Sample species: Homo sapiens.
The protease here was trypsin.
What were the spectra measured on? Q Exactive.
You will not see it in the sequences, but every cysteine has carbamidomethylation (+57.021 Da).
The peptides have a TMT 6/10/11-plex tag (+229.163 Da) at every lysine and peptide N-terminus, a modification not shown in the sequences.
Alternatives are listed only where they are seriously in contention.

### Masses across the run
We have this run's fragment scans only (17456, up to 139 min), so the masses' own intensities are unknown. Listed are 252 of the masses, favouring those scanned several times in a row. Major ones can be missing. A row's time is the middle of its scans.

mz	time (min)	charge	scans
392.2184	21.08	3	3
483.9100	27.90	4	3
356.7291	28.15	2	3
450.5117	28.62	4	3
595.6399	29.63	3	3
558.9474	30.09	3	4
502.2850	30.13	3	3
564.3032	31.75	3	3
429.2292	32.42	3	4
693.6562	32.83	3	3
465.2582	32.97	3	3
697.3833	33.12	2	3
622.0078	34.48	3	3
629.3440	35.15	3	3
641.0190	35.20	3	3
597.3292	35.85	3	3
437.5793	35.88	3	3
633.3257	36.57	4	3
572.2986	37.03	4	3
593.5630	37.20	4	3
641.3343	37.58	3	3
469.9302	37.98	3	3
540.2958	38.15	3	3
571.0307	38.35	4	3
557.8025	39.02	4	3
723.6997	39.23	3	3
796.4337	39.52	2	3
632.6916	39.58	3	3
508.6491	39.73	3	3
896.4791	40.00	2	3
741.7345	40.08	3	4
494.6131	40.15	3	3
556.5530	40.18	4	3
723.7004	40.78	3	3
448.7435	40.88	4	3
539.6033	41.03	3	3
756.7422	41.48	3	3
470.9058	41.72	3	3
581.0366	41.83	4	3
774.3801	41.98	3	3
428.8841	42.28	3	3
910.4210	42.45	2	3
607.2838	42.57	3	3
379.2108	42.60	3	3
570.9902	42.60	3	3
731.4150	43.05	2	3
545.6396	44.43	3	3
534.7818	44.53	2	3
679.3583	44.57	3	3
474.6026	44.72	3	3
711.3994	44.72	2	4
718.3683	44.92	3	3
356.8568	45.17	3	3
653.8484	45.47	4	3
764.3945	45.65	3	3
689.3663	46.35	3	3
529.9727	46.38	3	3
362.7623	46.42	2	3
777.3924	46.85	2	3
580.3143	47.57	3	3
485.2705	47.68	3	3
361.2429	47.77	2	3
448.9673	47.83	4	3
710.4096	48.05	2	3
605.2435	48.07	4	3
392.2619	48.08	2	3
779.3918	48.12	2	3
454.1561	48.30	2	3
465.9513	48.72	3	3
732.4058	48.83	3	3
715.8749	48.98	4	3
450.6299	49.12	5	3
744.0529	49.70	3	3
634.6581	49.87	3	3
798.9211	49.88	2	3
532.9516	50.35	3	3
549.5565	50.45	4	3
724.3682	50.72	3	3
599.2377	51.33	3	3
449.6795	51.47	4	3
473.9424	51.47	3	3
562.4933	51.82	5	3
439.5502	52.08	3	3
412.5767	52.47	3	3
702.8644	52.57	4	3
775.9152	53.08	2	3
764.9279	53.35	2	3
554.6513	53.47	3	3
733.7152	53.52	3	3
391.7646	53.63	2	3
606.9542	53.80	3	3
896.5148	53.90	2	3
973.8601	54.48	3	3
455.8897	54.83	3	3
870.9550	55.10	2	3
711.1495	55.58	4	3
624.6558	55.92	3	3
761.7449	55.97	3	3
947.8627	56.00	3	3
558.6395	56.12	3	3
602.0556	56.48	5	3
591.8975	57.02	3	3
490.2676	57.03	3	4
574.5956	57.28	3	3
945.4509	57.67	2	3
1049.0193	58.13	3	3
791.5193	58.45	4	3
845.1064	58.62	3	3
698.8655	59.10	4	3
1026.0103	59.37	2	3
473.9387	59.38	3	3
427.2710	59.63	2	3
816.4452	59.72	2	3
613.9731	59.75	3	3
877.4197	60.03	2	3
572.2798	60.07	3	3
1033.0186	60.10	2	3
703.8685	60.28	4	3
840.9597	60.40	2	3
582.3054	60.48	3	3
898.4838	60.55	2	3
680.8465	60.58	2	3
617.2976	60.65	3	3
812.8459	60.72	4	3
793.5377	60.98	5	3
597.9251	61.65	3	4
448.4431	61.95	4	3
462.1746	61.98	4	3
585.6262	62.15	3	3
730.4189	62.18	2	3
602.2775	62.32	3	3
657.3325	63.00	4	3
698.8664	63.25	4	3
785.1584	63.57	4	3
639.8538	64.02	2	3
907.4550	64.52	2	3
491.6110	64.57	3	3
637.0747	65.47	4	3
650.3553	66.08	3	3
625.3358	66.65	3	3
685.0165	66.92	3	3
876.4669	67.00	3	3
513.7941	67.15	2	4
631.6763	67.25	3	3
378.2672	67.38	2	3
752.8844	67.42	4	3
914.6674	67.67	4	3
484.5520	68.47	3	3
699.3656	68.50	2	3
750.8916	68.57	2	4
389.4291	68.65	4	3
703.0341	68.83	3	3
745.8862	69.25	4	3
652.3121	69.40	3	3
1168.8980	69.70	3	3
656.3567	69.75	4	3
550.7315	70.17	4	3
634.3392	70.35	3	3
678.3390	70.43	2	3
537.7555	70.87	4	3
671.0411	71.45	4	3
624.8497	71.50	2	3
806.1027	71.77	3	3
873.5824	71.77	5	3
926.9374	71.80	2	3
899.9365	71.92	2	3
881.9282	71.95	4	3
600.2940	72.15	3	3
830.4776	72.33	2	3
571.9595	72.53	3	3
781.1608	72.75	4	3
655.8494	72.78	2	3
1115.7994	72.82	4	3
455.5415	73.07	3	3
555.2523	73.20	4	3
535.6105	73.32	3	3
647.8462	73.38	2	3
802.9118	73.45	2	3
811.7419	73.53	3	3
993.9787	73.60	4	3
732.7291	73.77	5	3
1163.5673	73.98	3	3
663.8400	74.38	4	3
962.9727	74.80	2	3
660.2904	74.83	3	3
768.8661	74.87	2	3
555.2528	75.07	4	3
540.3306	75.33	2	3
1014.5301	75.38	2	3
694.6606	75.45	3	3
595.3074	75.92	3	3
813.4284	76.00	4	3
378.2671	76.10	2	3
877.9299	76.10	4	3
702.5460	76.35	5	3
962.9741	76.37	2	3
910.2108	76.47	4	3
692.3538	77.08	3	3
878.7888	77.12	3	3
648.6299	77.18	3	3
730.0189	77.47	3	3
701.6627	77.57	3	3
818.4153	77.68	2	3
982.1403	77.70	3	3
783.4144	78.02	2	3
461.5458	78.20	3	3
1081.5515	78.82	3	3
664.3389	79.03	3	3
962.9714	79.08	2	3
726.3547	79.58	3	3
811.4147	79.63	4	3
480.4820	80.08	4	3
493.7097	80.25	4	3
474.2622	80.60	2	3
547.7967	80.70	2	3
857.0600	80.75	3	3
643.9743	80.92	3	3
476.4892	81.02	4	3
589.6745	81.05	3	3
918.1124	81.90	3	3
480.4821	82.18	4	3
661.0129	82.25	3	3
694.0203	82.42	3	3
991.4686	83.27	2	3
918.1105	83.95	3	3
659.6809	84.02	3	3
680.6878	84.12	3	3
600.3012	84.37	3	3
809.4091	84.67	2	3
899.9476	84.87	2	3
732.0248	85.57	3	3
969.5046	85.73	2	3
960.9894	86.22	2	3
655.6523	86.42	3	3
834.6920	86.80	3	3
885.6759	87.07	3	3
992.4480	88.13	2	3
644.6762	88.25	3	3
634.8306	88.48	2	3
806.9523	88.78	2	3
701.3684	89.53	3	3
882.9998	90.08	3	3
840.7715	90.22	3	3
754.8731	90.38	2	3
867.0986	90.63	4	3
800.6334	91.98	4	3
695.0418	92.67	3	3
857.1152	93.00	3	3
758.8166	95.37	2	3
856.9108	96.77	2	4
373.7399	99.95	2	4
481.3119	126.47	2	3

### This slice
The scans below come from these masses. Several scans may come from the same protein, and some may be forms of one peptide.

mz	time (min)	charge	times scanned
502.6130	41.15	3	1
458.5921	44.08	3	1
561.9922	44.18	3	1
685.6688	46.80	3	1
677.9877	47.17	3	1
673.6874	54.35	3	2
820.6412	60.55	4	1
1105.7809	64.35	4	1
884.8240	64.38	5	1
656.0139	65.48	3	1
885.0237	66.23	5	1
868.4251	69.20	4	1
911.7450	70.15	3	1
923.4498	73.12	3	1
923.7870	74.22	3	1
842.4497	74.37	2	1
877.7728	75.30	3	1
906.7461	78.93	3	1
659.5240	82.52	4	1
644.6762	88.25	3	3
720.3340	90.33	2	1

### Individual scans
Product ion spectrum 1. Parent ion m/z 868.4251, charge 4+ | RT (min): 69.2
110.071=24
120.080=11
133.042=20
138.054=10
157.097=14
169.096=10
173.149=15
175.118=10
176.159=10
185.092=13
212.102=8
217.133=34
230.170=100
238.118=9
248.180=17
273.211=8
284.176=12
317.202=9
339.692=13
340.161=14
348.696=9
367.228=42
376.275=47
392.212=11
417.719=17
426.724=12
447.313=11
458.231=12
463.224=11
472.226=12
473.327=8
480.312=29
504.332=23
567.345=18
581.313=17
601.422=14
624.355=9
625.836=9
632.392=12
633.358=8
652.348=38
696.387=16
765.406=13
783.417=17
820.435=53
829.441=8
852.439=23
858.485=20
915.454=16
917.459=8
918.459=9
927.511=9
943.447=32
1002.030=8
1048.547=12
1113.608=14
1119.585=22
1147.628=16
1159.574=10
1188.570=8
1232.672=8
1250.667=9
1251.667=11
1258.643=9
Proposed sequence: HISESCPFPSPGGQLAEVHSVS(ph)PEQGAK
Estimated confidence: highly likely
Alternative assignments: HISESCPFPSPGGQLAEVHS(ph)VSPEQGAK - less likely
Localization is not certain.
Protein: Probable ATP-dependent RNA helicase DDX59 (DDX59, Q5T1V6)
What each peak is (first sequence): 376.275 y1+; 447.313 y2+; 504.332 y3+; 632.392 y4+; 858.485 y6+; 367.228 b1+; 480.312 b2+; 567.345 b3+; 284.176 b3++; 696.387 b4+; 348.696 b4++; 783.417 b5+; 392.212 b5++; 943.447 b6+; 472.226 b6++; 927.511 y7-H3PO4+; 1113.608 y9-H3PO4+; 1250.667 y10-H3PO4+; 625.836 y10-H3PO4++; 339.692 b4-H2O++; 765.406 b5-H2O+; 463.224 b6-H2O++; 915.454 a6+; 212.102 PGG internal; 340.161 PGGQ internal; 110.071 H immonium; 120.080 F immonium; 133.042 C(cam) immonium; 230.170 intact tag; 1251.667 y10-H3PO4+ iso1

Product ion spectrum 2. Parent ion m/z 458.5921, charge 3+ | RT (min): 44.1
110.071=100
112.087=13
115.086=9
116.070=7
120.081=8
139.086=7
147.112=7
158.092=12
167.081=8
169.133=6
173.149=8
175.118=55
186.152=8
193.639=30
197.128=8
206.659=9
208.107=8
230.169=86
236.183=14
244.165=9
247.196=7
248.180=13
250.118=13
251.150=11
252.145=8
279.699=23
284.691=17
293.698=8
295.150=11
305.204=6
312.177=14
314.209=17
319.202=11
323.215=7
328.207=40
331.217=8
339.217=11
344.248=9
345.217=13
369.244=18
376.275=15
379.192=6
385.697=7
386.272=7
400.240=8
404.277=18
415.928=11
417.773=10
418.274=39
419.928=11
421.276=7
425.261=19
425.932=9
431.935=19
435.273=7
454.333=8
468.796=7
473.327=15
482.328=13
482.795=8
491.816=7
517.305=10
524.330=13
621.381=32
Proposed sequence: RLSS(ph)PVLHR
Estimated confidence: about even
Alternative assignments: RLS(ph)SPVLHR - about even
Localization is not certain.
Protein: Drebrin (DBN1, Q16643)
What each peak is (first sequence): 175.118 y1+; 312.177 y2+; 425.261 y3+; 524.330 y4+; 621.381 y5+; 386.272 b1+; 193.639 b1++; 293.698 b3++; 158.092 y1-NH3+; 295.150 y2-NH3+; 482.328 b2-NH3+; 284.691 b3-H2O++; 328.207 b4-H3PO4++; 425.932 precursor-H3PO4+++; 110.071 H immonium; 112.087 R-NH3 immonium; 230.169 intact tag

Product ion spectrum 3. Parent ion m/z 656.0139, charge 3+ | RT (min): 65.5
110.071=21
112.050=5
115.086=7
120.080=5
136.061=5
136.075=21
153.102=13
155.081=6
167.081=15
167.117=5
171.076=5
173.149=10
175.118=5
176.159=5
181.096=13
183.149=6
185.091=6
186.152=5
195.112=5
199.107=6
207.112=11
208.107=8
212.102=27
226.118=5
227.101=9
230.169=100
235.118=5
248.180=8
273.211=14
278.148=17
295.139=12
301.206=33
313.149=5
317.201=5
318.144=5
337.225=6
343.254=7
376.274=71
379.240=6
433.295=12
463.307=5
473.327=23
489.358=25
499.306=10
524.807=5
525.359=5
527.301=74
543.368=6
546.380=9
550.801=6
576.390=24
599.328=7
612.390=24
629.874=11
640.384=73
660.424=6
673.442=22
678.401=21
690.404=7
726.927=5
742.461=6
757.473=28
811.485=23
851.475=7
Proposed sequence: APELPNTSSS(ph)PSLK
Estimated confidence: more likely than not
Alternative assignments: APELPNTS(ph)SSPSLK - less likely; APELPNT(ph)SSSPSLK - less likely; APELPNTSS(ph)SPSLK - less likely
Localization is not certain.
Protein: Transcription factor SOX-13 (SOX13, Q9UN79)
What each peak is (first sequence): 376.274 y1+; 489.358 y2+; 576.390 y3+; 673.442 y4+; 337.225 y4++; 301.206 b1+; 527.301 b3+; 640.384 b4+; 851.475 b6+; 742.461 y5-H3PO4+; 273.211 a1+; 499.306 a3+; 612.390 a4+; 295.139 PNT-H2O internal; 313.149 PNT internal; 230.169 intact tag

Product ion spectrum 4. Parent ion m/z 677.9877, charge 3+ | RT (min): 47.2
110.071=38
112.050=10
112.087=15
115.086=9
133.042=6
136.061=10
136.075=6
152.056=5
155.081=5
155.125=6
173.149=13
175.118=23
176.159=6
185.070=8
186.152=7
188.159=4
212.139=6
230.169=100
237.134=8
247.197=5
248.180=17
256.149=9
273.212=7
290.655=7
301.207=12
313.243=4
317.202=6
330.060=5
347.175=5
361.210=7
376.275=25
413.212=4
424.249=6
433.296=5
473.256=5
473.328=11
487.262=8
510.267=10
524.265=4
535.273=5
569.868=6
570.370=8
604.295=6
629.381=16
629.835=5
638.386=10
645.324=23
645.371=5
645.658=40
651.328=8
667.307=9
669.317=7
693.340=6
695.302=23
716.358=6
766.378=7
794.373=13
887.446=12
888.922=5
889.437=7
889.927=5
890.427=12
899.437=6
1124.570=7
Proposed sequence: MSSCVPRPPS(ph)HGGPTR
Estimated confidence: almost certain
Protein: Transcription factor SOX-13 (SOX13, Q9UN79)
What each peak is: 175.118 y1+; 487.262 y5+; 669.317 y12++; 361.210 b1+; 535.273 b3+; 695.302 b4+; 794.373 b5+; 524.265 b7++; 413.212 y4-NH3+; 693.340 y7-H3PO4+; 347.175 y7-H3PO4++; 887.446 y9-H3PO4+; 667.307 a4+; 766.378 a5+; 645.324 precursor-H3PO4+++; 110.071 H immonium; 112.087 R-NH3 immonium; 133.042 C(cam) immonium; 230.169 intact tag; 645.658 precursor-H3PO4+++ iso1

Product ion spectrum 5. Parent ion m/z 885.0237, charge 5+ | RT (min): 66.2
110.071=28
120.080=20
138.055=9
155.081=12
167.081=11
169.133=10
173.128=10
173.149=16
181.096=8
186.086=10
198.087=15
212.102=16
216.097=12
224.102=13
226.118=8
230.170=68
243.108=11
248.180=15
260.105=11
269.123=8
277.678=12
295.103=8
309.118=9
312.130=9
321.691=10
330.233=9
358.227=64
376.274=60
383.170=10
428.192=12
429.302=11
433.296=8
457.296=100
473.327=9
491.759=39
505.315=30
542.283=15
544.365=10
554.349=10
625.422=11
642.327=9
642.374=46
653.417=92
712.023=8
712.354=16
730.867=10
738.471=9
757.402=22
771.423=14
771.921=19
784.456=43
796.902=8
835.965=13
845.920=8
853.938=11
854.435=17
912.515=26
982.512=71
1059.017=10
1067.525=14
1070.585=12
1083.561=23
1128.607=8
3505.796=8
Proposed sequence: QVPVMQGTGM(ox)QGASIQGGSQPGGFS(ph)PGQNQVTPQDHEK via the M+2 peak
Estimated confidence: highly likely
Protein: Cleavage stimulation factor subunit 2 (CSTF2, P33240)
What each peak is: 376.274 y1+; 505.315 y2+; 642.374 y3+; 321.691 y3++; 757.402 y4+; 982.512 y6+; 491.759 y6++; 1083.561 y7+; 542.283 y7++; 853.938 y13++; 358.227 b1+; 457.296 b2+; 554.349 b3+; 653.417 b4+; 784.456 b5+; 912.515 b6+; 1070.585 b8+; 796.902 y12-NH3++; 1067.525 y18-H3PO4++; 330.233 a1+; 429.302 a2+; 625.422 a4+; 155.081 PG internal; 186.086 QG internal; 198.087 SQ-H2O internal; 212.102 PGG internal; 216.097 SQ internal; 226.118 QP internal; 243.108 QN internal; 260.105 MQ internal; 110.071 H immonium; 120.080 F immonium; 230.170 intact tag; 854.435 y13++ iso1

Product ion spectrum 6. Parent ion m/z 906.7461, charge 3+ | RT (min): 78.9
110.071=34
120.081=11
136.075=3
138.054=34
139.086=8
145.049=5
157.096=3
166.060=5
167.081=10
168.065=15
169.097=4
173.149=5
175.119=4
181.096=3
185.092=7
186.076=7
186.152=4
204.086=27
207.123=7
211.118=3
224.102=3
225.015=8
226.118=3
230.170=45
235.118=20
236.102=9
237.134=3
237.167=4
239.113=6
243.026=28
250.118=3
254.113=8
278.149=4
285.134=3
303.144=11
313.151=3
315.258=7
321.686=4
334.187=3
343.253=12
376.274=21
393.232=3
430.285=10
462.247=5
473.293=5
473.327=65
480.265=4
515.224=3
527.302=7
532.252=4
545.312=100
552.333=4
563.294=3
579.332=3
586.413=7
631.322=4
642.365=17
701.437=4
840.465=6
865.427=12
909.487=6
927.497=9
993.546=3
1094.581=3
Proposed sequence: LSDPPTSPSS(ph)PSQMMPHVQTHF via the M+1 peak
Estimated confidence: about even
Alternative assignments: LSDPPTSPSSPS(ph)QMMPHVQTHF via the M+1 peak - less likely; LSDPPTSPS(ph)SPSQMMPHVQTHF via the M+1 peak - less likely
Localization is not certain.
Protein: Myotubularin (MTM1, Q13496)
What each peak is (first sequence): 303.144 y2+; 532.252 y4+; 631.322 y5+; 865.427 y7+; 343.253 b1+; 430.285 b2+; 545.312 b3+; 642.365 b4+; 840.465 b6+; 927.497 b7+; 285.134 y2-H2O+; 515.224 y4-NH3+; 527.302 b3-H2O+; 909.487 b7-H2O+; 315.258 a1+; 313.151 PSQ internal; 334.187 PHV internal; 462.247 PHVQ internal; 563.294 PHVQT internal; 110.071 H immonium; 120.081 F immonium; 230.170 intact tag

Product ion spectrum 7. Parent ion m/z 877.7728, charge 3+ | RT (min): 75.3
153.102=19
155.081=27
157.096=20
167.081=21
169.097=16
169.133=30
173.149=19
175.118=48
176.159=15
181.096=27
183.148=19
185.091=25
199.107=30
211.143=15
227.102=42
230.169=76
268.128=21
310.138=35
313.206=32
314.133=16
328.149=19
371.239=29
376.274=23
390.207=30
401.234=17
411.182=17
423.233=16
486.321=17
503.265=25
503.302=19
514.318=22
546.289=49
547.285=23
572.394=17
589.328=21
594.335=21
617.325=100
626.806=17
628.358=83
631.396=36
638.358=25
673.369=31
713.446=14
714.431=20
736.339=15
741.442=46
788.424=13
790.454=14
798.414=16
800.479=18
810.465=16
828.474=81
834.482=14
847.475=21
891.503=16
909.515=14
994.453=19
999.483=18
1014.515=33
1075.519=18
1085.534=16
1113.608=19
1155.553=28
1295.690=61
Proposed sequence: GNLNLSPTSPETMAGPVPTS(ph)PVR
Estimated confidence: highly likely
Alternative assignments: GNLNLSPTSPETMAGPVPT(ph)SPVR - less likely
Localization is not certain.
Protein: Intermembrane lipid transfer protein VPS13B (VPS13B, Q7Z7G8)
What each peak is (first sequence): 175.118 y1+; 371.239 y3+; 736.339 y6+; 401.234 b2+; 514.318 b3+; 628.358 b4+; 741.442 b5+; 828.474 b6+; 1113.608 b9+; 638.358 y6-H3PO4+; 834.482 y8-H3PO4+; 891.503 y9-H3PO4+; 810.465 b6-H2O+; 486.321 a3+; 713.446 a5+; 800.479 a6+; 310.138 PET-H2O internal; 314.133 SPE internal; 328.149 PET internal; 230.169 intact tag

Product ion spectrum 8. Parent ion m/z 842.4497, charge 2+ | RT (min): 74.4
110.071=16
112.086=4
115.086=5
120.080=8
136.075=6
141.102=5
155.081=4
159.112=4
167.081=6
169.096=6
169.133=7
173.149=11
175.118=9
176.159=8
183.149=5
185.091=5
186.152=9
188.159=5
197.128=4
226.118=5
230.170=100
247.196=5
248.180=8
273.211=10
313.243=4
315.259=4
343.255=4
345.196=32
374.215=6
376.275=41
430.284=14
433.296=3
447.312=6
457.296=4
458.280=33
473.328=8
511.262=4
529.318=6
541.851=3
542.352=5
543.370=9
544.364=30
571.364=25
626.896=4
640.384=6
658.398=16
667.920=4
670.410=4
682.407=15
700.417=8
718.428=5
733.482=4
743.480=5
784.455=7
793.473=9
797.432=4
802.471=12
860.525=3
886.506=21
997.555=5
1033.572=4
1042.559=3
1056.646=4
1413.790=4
Proposed sequence: DLISLDSS(ph)PAK
Estimated confidence: more likely than not
Alternative assignments: DLISLDS(ph)SPAK - less likely
Localization is not certain.
Protein: Transcription factor SOX-13 (SOX13, Q9UN79)
What each peak is (first sequence): 376.275 y1+; 447.312 y2+; 544.364 y3+; 345.196 b1+; 458.280 b2+; 571.364 b3+; 658.398 b4+; 886.506 b6+; 700.417 y5-H3PO4+; 640.384 b4-H2O+; 1042.559 b8-H3PO4+; 430.284 a2+; 543.370 a3+; 230.170 intact tag

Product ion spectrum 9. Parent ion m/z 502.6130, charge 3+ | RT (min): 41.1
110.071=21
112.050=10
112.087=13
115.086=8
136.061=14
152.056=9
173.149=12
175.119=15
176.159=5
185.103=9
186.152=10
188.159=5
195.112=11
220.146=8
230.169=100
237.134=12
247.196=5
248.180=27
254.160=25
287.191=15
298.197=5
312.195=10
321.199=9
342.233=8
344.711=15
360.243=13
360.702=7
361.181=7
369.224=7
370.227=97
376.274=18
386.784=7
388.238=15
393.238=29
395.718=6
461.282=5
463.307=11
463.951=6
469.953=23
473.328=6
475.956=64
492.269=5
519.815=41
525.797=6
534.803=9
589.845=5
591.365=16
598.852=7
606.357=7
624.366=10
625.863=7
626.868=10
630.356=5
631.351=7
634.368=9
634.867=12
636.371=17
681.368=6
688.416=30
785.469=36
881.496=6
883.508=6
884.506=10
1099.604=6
Proposed sequence: GT(ph)PRPPGASK
Estimated confidence: almost certain
Protein: Coiled-coil domain-containing protein 9 (CCDC9, Q9Y3X0)
What each peak is: 376.274 y1+; 463.307 y2+; 591.365 y4+; 688.416 y5+; 344.711 y5++; 785.469 y6+; 393.238 y6++; 519.815 y8++; 287.191 b1+; 361.181 b4++; 370.227 b2-H3PO4+; 312.195 b4-H3PO4++; 469.953 precursor-H3PO4+++; 112.087 R-NH3 immonium; 230.169 intact tag

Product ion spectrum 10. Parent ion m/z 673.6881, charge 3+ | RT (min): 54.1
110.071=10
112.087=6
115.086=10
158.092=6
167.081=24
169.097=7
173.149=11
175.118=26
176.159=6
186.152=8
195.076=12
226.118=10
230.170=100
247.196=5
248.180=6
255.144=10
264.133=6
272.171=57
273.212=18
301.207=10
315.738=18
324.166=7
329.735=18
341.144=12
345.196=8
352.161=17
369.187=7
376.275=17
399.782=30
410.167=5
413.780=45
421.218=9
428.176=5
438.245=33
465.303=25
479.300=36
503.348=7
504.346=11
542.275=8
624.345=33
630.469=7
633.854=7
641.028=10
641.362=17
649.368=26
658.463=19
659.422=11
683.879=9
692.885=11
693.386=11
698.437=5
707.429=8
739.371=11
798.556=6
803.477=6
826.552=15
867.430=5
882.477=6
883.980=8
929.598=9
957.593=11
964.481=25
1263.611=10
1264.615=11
Proposed sequence: AKPAMPQDSVPS(ph)PR
Estimated confidence: almost certain
Protein: ATP-citrate synthase (ACLY, P53396)
What each peak is: 175.118 y1+; 272.171 y2+; 301.207 b1+; 658.463 b2+; 329.735 b2++; 826.552 b4+; 413.780 b4++; 957.593 b5+; 479.300 b5++; 649.368 b8++; 692.885 b9++; 158.092 y1-NH3+; 255.144 y2-NH3+; 438.245 y4-H3PO4+; 624.345 y6-H3PO4+; 739.371 y7-H3PO4+; 867.430 y8-H3PO4+; 964.481 y9-H3PO4+; 1263.611 y12-H3PO4+; 683.879 b9-H2O++; 273.212 a1+; 630.469 a2+; 798.556 a4+; 929.598 a5+; 641.028 precursor-H3PO4+++; 169.097 PA internal; 226.118 PQ internal; 341.144 PQD internal; 428.176 PQDS internal; 112.087 R-NH3 immonium; 230.170 intact tag; 641.362 precursor-H3PO4+++ iso1; 693.386 b9++ iso1; 1264.615 y12-H3PO4+ iso1

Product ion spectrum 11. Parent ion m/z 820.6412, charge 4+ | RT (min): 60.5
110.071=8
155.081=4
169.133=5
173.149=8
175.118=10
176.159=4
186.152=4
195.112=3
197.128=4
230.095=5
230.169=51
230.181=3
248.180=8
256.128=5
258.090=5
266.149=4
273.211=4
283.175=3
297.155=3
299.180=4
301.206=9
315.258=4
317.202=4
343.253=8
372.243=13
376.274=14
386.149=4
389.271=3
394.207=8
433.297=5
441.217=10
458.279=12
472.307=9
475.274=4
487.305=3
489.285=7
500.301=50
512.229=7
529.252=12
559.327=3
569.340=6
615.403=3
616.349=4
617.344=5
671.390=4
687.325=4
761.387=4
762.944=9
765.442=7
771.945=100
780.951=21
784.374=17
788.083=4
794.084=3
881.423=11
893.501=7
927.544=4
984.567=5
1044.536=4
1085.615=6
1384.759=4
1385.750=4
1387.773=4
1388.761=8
Proposed sequence: AAQPPAQPCQLCGRS(ph)PLGEAPPGTPPCR
Estimated confidence: highly likely
Protein: Zinc finger protein 428 (ZNF428, Q96B54)
What each peak is: 175.118 y1+; 529.252 y4+; 687.325 y6+; 784.374 y7+; 881.423 y8+; 441.217 y8++; 301.206 b1+; 372.243 b2+; 500.301 b3+; 765.442 b6+; 893.501 b7+; 512.229 y4-NH3+; 273.211 a1+; 472.307 a3+; 256.128 PGT internal; 266.149 PPA internal; 297.155 AQP internal; 386.149 QPC internal; 394.207 AQPP internal; 230.169 intact tag

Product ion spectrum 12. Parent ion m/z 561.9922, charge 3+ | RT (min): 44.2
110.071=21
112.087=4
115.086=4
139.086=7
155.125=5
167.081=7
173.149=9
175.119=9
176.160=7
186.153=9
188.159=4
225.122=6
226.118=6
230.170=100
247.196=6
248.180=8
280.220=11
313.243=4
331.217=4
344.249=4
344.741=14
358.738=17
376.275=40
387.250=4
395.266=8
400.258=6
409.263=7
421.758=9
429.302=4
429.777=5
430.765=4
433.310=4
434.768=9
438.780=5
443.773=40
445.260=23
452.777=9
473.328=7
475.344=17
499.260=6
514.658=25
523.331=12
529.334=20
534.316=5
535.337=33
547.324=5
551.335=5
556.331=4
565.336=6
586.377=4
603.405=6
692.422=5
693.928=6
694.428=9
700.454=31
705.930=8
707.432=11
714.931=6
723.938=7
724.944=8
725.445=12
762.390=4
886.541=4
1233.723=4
Proposed sequence: KETS(ph)PQVK
Estimated confidence: highly likely
Alternative assignments: KET(ph)SPQVK - less likely
Localization is not certain.
Protein: RNA exonuclease 4 (REXO4, Q9GZR2)
What each peak is (first sequence): 376.275 y1+; 475.344 y2+; 603.405 y3+; 700.454 y4+; 358.738 b2++; 409.263 b3++; 586.377 y3-NH3+; 400.258 b3-H2O++; 886.541 b4-H3PO4+; 443.773 b4-H3PO4++; 556.331 b6-H3PO4++; 529.334 precursor-H3PO4+++; 230.170 intact tag

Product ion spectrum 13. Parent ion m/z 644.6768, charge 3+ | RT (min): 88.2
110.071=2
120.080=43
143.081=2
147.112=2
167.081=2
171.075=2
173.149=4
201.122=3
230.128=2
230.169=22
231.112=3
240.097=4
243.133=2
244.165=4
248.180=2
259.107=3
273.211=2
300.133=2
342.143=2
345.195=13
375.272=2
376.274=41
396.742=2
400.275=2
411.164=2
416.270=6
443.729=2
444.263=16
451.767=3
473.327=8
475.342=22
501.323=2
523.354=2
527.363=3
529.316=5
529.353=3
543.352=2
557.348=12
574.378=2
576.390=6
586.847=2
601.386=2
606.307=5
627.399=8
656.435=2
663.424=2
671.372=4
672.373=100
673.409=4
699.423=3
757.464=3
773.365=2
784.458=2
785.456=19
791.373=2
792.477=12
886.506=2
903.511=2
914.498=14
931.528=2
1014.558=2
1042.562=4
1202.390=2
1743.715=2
Proposed sequence: DVLDIEQFS(ph)TVK
Estimated confidence: almost certain
Protein: G protein-coupled receptor kinase 5 (GRK5, P34947) (or a close relative)
What each peak is: 376.274 y1+; 475.342 y2+; 576.390 y3+; 345.195 b1+; 444.263 b2+; 557.348 b3+; 672.373 b4+; 785.456 b5+; 914.498 b6+; 1042.562 b7+; 792.477 y5-H3PO4+; 396.742 y5-H3PO4++; 416.270 a2+; 529.353 a3+; 757.464 a5+; 886.506 a6+; 1014.558 a7+; 201.122 TV internal; 243.133 IE internal; 120.080 F immonium; 230.169 intact tag

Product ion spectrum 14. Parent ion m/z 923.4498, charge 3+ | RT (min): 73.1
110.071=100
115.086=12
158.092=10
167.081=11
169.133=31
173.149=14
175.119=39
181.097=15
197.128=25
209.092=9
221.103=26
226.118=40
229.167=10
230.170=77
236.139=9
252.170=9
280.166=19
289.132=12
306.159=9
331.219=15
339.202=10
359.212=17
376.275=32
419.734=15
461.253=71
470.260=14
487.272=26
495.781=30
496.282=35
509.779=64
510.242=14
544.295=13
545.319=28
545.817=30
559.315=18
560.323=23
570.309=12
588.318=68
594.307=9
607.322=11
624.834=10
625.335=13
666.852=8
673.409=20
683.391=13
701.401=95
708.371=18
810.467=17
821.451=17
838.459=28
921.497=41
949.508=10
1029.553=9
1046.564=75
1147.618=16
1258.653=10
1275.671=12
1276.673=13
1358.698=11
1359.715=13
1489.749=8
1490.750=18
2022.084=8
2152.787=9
Proposed sequence: EQTLHT(ph)PVMM(ox)QTPQLTSTIMR
Estimated confidence: highly likely
Protein: Cohesin subunit SA-2 (STAG2, Q8N3U4)
What each peak is: 175.119 y1+; 306.159 y2+; 607.322 y5+; 708.371 y6+; 821.451 y7+; 949.508 y8+; 1046.564 y9+; 1147.618 y10+; 1275.671 y11+; 359.212 b1+; 487.272 b2+; 588.318 b3+; 701.401 b4+; 838.459 b5+; 419.734 b5++; 510.242 b6++; 158.092 y1-NH3+; 289.132 y2-NH3+; 1258.653 y11-NH3+; 1489.749 y13-CH4SO+; 570.309 b3-H2O+; 683.391 b4-H2O+; 921.497 b6-H3PO4+; 461.253 b6-H3PO4++; 509.779 b7-H3PO4++; 559.315 b8-H3PO4++; 624.834 b9-H3PO4++; 331.219 a1+; 560.323 a3+; 673.409 a4+; 810.467 a5+; 169.133 PV-CO internal; 197.128 PV internal; 226.118 PQ internal; 339.202 PQL internal; 110.071 H immonium; 230.170 intact tag; 625.335 b9-H3PO4++ iso1; 1276.673 y11+ iso1

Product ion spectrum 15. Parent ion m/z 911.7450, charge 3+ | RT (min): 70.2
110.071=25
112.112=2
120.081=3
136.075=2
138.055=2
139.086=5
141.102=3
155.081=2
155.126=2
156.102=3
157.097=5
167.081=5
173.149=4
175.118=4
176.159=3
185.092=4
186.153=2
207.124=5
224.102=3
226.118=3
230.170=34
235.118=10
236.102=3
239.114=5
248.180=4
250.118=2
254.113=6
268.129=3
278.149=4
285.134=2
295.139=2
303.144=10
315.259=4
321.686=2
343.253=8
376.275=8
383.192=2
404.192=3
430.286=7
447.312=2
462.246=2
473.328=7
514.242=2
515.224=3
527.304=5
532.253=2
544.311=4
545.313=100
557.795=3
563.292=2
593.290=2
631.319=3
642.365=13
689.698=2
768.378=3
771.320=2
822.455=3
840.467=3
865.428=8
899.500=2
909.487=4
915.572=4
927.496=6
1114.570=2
Proposed sequence: LSDPPTSPSS(ph)PSQM(ox)MPHVQTHF
Estimated confidence: about even
Alternative assignments: LSDPPTSPSSPS(ph)QM(ox)MPHVQTHF - less likely; LSDPPTSPS(ph)SPSQM(ox)MPHVQTHF - less likely; LSDPPTSPS(ph)SPSQMM(ox)PHVQTHF - less likely
Localization is not certain.
Protein: Myotubularin (MTM1, Q13496)
What each peak is (first sequence): 303.144 y2+; 404.192 y3+; 532.253 y4+; 631.319 y5+; 768.378 y6+; 865.428 y7+; 343.253 b1+; 430.286 b2+; 545.313 b3+; 642.365 b4+; 840.467 b6+; 927.496 b7+; 285.134 y2-H2O+; 514.242 y4-H2O+; 515.224 y4-NH3+; 527.304 b3-H2O+; 822.455 b6-H2O+; 909.487 b7-H2O+; 315.259 a1+; 899.500 a7+; 157.097 SP-CO internal; 167.081 SP-H2O internal; 185.092 SP internal; 207.124 PH-CO internal; 235.118 PH internal; 239.114 TH internal; 383.192 PPTS internal; 462.246 PHVQ internal; 563.292 PHVQT internal; 110.071 H immonium; 120.081 F immonium; 230.170 intact tag

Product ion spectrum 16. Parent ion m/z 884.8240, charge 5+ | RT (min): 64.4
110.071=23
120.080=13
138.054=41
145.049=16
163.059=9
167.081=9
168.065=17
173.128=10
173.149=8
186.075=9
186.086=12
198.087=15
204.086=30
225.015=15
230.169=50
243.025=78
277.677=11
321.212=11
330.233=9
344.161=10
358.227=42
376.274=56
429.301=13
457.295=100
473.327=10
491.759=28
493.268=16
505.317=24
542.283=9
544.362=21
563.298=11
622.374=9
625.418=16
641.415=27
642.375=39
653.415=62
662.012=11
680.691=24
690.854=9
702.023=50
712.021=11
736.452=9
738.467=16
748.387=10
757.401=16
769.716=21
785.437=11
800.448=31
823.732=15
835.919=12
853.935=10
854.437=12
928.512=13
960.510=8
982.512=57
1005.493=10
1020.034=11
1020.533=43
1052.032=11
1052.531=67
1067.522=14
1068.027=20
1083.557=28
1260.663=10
Proposed sequence: QVPVM(ox)QGT(ph)GMQGASIQGGSQPGGFSPGQNQVTPQDHEK via the M+1 peak
Estimated confidence: about even
Alternative assignments: QVPVM(ox)QGTGMQGASIQGGSQPGGFS(ph)PGQNQVTPQDHEK via the M+1 peak - about even
Localization is not certain.
Protein: Cleavage stimulation factor subunit 2 (CSTF2, P33240)
What each peak is (first sequence): 376.274 y1+; 505.317 y2+; 642.375 y3+; 757.401 y4+; 982.512 y6+; 491.759 y6++; 1083.557 y7+; 542.283 y7++; 853.935 y13++; 358.227 b1+; 457.295 b2+; 653.415 b4+; 800.448 b5+; 928.512 b6+; 1067.522 y18-H2O++; 736.452 b5-CH4SO+; 330.233 a1+; 429.301 a2+; 625.418 a4+; 186.086 QG internal; 344.161 PVM(ox) internal; 110.071 H immonium; 120.080 F immonium; 230.169 intact tag; 854.437 y13++ iso1; 1068.027 y18-H2O++ iso1

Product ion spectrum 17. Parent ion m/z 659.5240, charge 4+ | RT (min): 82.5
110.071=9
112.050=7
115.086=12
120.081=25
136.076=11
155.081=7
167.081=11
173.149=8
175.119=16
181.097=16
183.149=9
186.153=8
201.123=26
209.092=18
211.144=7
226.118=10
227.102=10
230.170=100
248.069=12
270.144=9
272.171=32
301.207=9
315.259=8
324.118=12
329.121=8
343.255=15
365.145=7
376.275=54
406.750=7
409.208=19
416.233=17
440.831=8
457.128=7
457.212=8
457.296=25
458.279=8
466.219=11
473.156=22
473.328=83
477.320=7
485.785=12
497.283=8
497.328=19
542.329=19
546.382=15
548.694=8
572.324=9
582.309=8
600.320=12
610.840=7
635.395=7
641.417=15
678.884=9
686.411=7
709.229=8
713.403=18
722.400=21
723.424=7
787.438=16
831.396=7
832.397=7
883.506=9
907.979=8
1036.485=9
Proposed sequence: unidentified

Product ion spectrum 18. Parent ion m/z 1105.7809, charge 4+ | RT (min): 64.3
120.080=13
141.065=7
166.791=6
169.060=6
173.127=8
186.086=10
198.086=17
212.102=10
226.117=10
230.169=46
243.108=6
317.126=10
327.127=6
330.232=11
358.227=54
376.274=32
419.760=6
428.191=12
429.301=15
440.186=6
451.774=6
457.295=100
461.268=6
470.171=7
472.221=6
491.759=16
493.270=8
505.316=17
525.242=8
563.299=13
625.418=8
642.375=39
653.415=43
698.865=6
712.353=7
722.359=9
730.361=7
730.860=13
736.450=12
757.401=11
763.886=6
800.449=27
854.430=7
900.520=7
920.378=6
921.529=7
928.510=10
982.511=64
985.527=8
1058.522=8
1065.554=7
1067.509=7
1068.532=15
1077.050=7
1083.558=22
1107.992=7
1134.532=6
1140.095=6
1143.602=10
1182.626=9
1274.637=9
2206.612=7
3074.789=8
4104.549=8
Proposed sequence: QVPVM(ox)QGTGMQGASIQGGSQPGGFS(ph)PGQNQVTPQDHEK via the M+1 peak
Estimated confidence: about even
Alternative assignments: QVPVM(ox)QGTGMQGAS(ph)IQGGSQPGGFSPGQNQVTPQDHEK via the M+1 peak - less likely; QVPVM(ox)QGTGMQGASIQGGS(ph)QPGGFSPGQNQVTPQDHEK via the M+1 peak - less likely; QVPVM(ox)QGTGMQGAS(ph)IQGGSQPGGFSPGQN(deam)QVTPQDHEK - less likely
Protein: Cleavage stimulation factor subunit 2 (CSTF2, P33240)
What each peak is (first sequence): 376.274 y1+; 505.316 y2+; 642.375 y3+; 757.401 y4+; 982.511 y6+; 491.759 y6++; 1083.558 y7+; 1182.626 y8+; 358.227 b1+; 457.295 b2+; 653.415 b4+; 800.449 b5+; 928.510 b6+; 985.527 b7+; 1143.602 b9+; 1274.637 b10+; 1065.554 y7-H2O+; 1107.992 y18-NH3++; 736.450 b5-CH4SO+; 921.529 b7-CH4SO+; 330.232 a1+; 429.301 a2+; 625.418 a4+; 186.086 QG internal; 212.102 PGG internal; 226.117 QP internal; 243.108 QN internal; 317.126 GMQ internal; 472.221 PVM(ox)Q internal; 525.242 PGQNQ internal; 120.080 F immonium; 230.169 intact tag

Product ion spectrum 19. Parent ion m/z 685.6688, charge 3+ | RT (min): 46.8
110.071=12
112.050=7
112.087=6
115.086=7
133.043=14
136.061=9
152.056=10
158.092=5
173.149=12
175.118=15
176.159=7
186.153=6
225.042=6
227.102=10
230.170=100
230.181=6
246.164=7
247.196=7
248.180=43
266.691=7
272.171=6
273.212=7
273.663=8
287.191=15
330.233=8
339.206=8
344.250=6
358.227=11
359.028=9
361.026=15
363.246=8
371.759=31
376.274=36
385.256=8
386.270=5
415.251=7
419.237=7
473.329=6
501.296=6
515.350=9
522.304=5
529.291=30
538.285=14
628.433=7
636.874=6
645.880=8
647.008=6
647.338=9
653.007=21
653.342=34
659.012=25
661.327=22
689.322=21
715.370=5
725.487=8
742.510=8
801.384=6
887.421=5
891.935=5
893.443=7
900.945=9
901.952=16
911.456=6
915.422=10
Proposed sequence: GAGNCPECGT(ph)PLRK
Estimated confidence: almost certain
Protein: CDK-activating kinase assembly factor MAT1 (MNAT1, P51948)
What each peak is: 376.274 y1+; 266.691 y2++; 742.510 y4+; 371.759 y4++; 287.191 b1+; 358.227 b2+; 415.251 b3+; 529.291 b4+; 689.322 b5+; 915.422 b7+; 515.350 y2-NH3+; 628.433 y3-NH3+; 725.487 y4-NH3+; 363.246 y4-NH3++; 330.233 a2+; 501.296 a4+; 661.327 a5+; 887.421 a7+; 653.007 precursor-H3PO4+++; 112.087 R-NH3 immonium; 133.043 C(cam) immonium; 230.170 intact tag; 653.342 precursor-H3PO4+++ iso1

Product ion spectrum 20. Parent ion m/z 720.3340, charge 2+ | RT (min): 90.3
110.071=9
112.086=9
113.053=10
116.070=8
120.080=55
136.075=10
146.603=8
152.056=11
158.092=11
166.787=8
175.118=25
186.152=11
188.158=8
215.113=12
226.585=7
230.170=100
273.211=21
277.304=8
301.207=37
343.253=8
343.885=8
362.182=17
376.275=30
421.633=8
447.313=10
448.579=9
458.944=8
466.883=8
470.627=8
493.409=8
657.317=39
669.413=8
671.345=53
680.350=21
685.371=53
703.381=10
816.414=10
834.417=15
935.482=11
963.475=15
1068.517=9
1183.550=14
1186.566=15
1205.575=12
Proposed sequence: unassigned

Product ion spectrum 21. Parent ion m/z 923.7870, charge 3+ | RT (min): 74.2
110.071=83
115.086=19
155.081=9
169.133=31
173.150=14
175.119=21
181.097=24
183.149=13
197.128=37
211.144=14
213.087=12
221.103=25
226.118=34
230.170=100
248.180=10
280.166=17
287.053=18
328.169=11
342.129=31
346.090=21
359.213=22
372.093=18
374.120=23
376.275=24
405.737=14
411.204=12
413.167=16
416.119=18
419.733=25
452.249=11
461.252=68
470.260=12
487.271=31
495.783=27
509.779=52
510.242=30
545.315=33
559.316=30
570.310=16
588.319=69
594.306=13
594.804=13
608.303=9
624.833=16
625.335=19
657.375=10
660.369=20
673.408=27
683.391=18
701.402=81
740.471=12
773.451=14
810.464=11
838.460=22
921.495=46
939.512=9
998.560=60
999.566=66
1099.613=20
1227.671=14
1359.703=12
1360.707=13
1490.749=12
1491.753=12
Proposed sequence: EQTLHT(ph)PVMMQTPQLTSTIM(ox)R via the M+1 peak
Estimated confidence: more likely than not
Protein: Cohesin subunit SA-2 (STAG2, Q8N3U4), if the peptide is right
What each peak is: 175.119 y1+; 359.213 b1+; 487.271 b2+; 588.319 b3+; 701.402 b4+; 838.460 b5+; 419.733 b5++; 510.242 b6++; 608.303 b8++; 660.369 y6-CH4SO+; 773.451 y7-CH4SO+; 998.560 y9-CH4SO+; 1099.613 y10-CH4SO+; 1227.671 y11-CH4SO+; 570.310 b3-H2O+; 683.391 b4-H2O+; 921.495 b6-H3PO4+; 461.252 b6-H3PO4++; 509.779 b7-H3PO4++; 559.316 b8-H3PO4++; 624.833 b9-H3PO4++; 673.408 a4+; 810.464 a5+; 328.169 PVM internal; 110.071 H immonium; 230.170 intact tag; 625.335 b9-H3PO4++ iso1; 999.566 y9-CH4SO+ iso1

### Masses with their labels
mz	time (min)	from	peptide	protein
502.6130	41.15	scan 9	GT(ph)PRPPGASK	CCDC9
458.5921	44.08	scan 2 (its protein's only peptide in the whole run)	RLSS(ph)PVLHR (site uncertain)	DBN1 (rests on one peptide)
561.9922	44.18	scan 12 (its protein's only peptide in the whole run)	KETS(ph)PQVK (site uncertain)	REXO4 (rests on one peptide)
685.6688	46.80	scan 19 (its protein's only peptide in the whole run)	GAGNCPECGT(ph)PLRK	MNAT1 (rests on one peptide)
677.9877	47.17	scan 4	MSSCVPRPPS(ph)HGGPTR	SOX13
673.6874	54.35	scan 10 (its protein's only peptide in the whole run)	AKPAMPQDSVPS(ph)PR	ACLY (rests on one peptide)
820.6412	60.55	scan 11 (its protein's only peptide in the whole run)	AAQPPAQPCQLCGRS(ph)PLGEAPPGTPPCR	ZNF428 (rests on one peptide)
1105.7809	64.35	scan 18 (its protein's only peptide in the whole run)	QVPVM(ox)QGTGMQGASIQGGSQPGGFS(ph)PGQNQVTPQDHEK via the M+1 peak (modification uncertain)	CSTF2 (rests on one peptide)
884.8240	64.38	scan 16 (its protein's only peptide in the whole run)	QVPVM(ox)QGT(ph)GMQGASIQGGSQPGGFSPGQNQVTPQDHEK via the M+1 peak (site uncertain)	CSTF2 (rests on one peptide)
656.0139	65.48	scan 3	APELPNTSSS(ph)PSLK (site uncertain)	SOX13
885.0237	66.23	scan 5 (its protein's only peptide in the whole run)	QVPVMQGTGM(ox)QGASIQGGSQPGGFS(ph)PGQNQVTPQDHEK via the M+2 peak	CSTF2 (rests on one peptide)
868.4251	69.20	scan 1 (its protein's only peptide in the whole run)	HISESCPFPSPGGQLAEVHSVS(ph)PEQGAK (site uncertain)	DDX59 (rests on one peptide)
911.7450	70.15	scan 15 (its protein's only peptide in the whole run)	LSDPPTSPSS(ph)PSQM(ox)MPHVQTHF (site uncertain)	MTM1 (rests on one peptide)
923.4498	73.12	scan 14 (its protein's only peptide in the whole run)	EQTLHT(ph)PVMM(ox)QTPQLTSTIMR	STAG2 (rests on one peptide)
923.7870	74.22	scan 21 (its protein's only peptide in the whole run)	EQTLHT(ph)PVMMQTPQLTSTIM(ox)R via the M+1 peak (uncertain)	STAG2, if the peptide is right (rests on one peptide)
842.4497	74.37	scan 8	DLISLDSS(ph)PAK (site uncertain)	SOX13
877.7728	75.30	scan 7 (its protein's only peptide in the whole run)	GNLNLSPTSPETMAGPVPTS(ph)PVR (site uncertain)	VPS13B (rests on one peptide)
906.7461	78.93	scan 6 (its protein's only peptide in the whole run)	LSDPPTSPSS(ph)PSQMMPHVQTHF via the M+1 peak (site uncertain)	MTM1 (rests on one peptide)
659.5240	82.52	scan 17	unlabelled	-
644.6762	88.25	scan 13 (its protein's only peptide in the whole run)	DVLDIEQFS(ph)TVK	GRK5 (or a close relative) (rests on one peptide)
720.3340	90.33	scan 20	unlabelled	-

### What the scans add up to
- Scans 3, 4 and 8: 3 peptides of Transcription factor SOX-13 (SOX13, Q9UN79). These scans cover residues 301-330 and 379-389 of its 622 residues.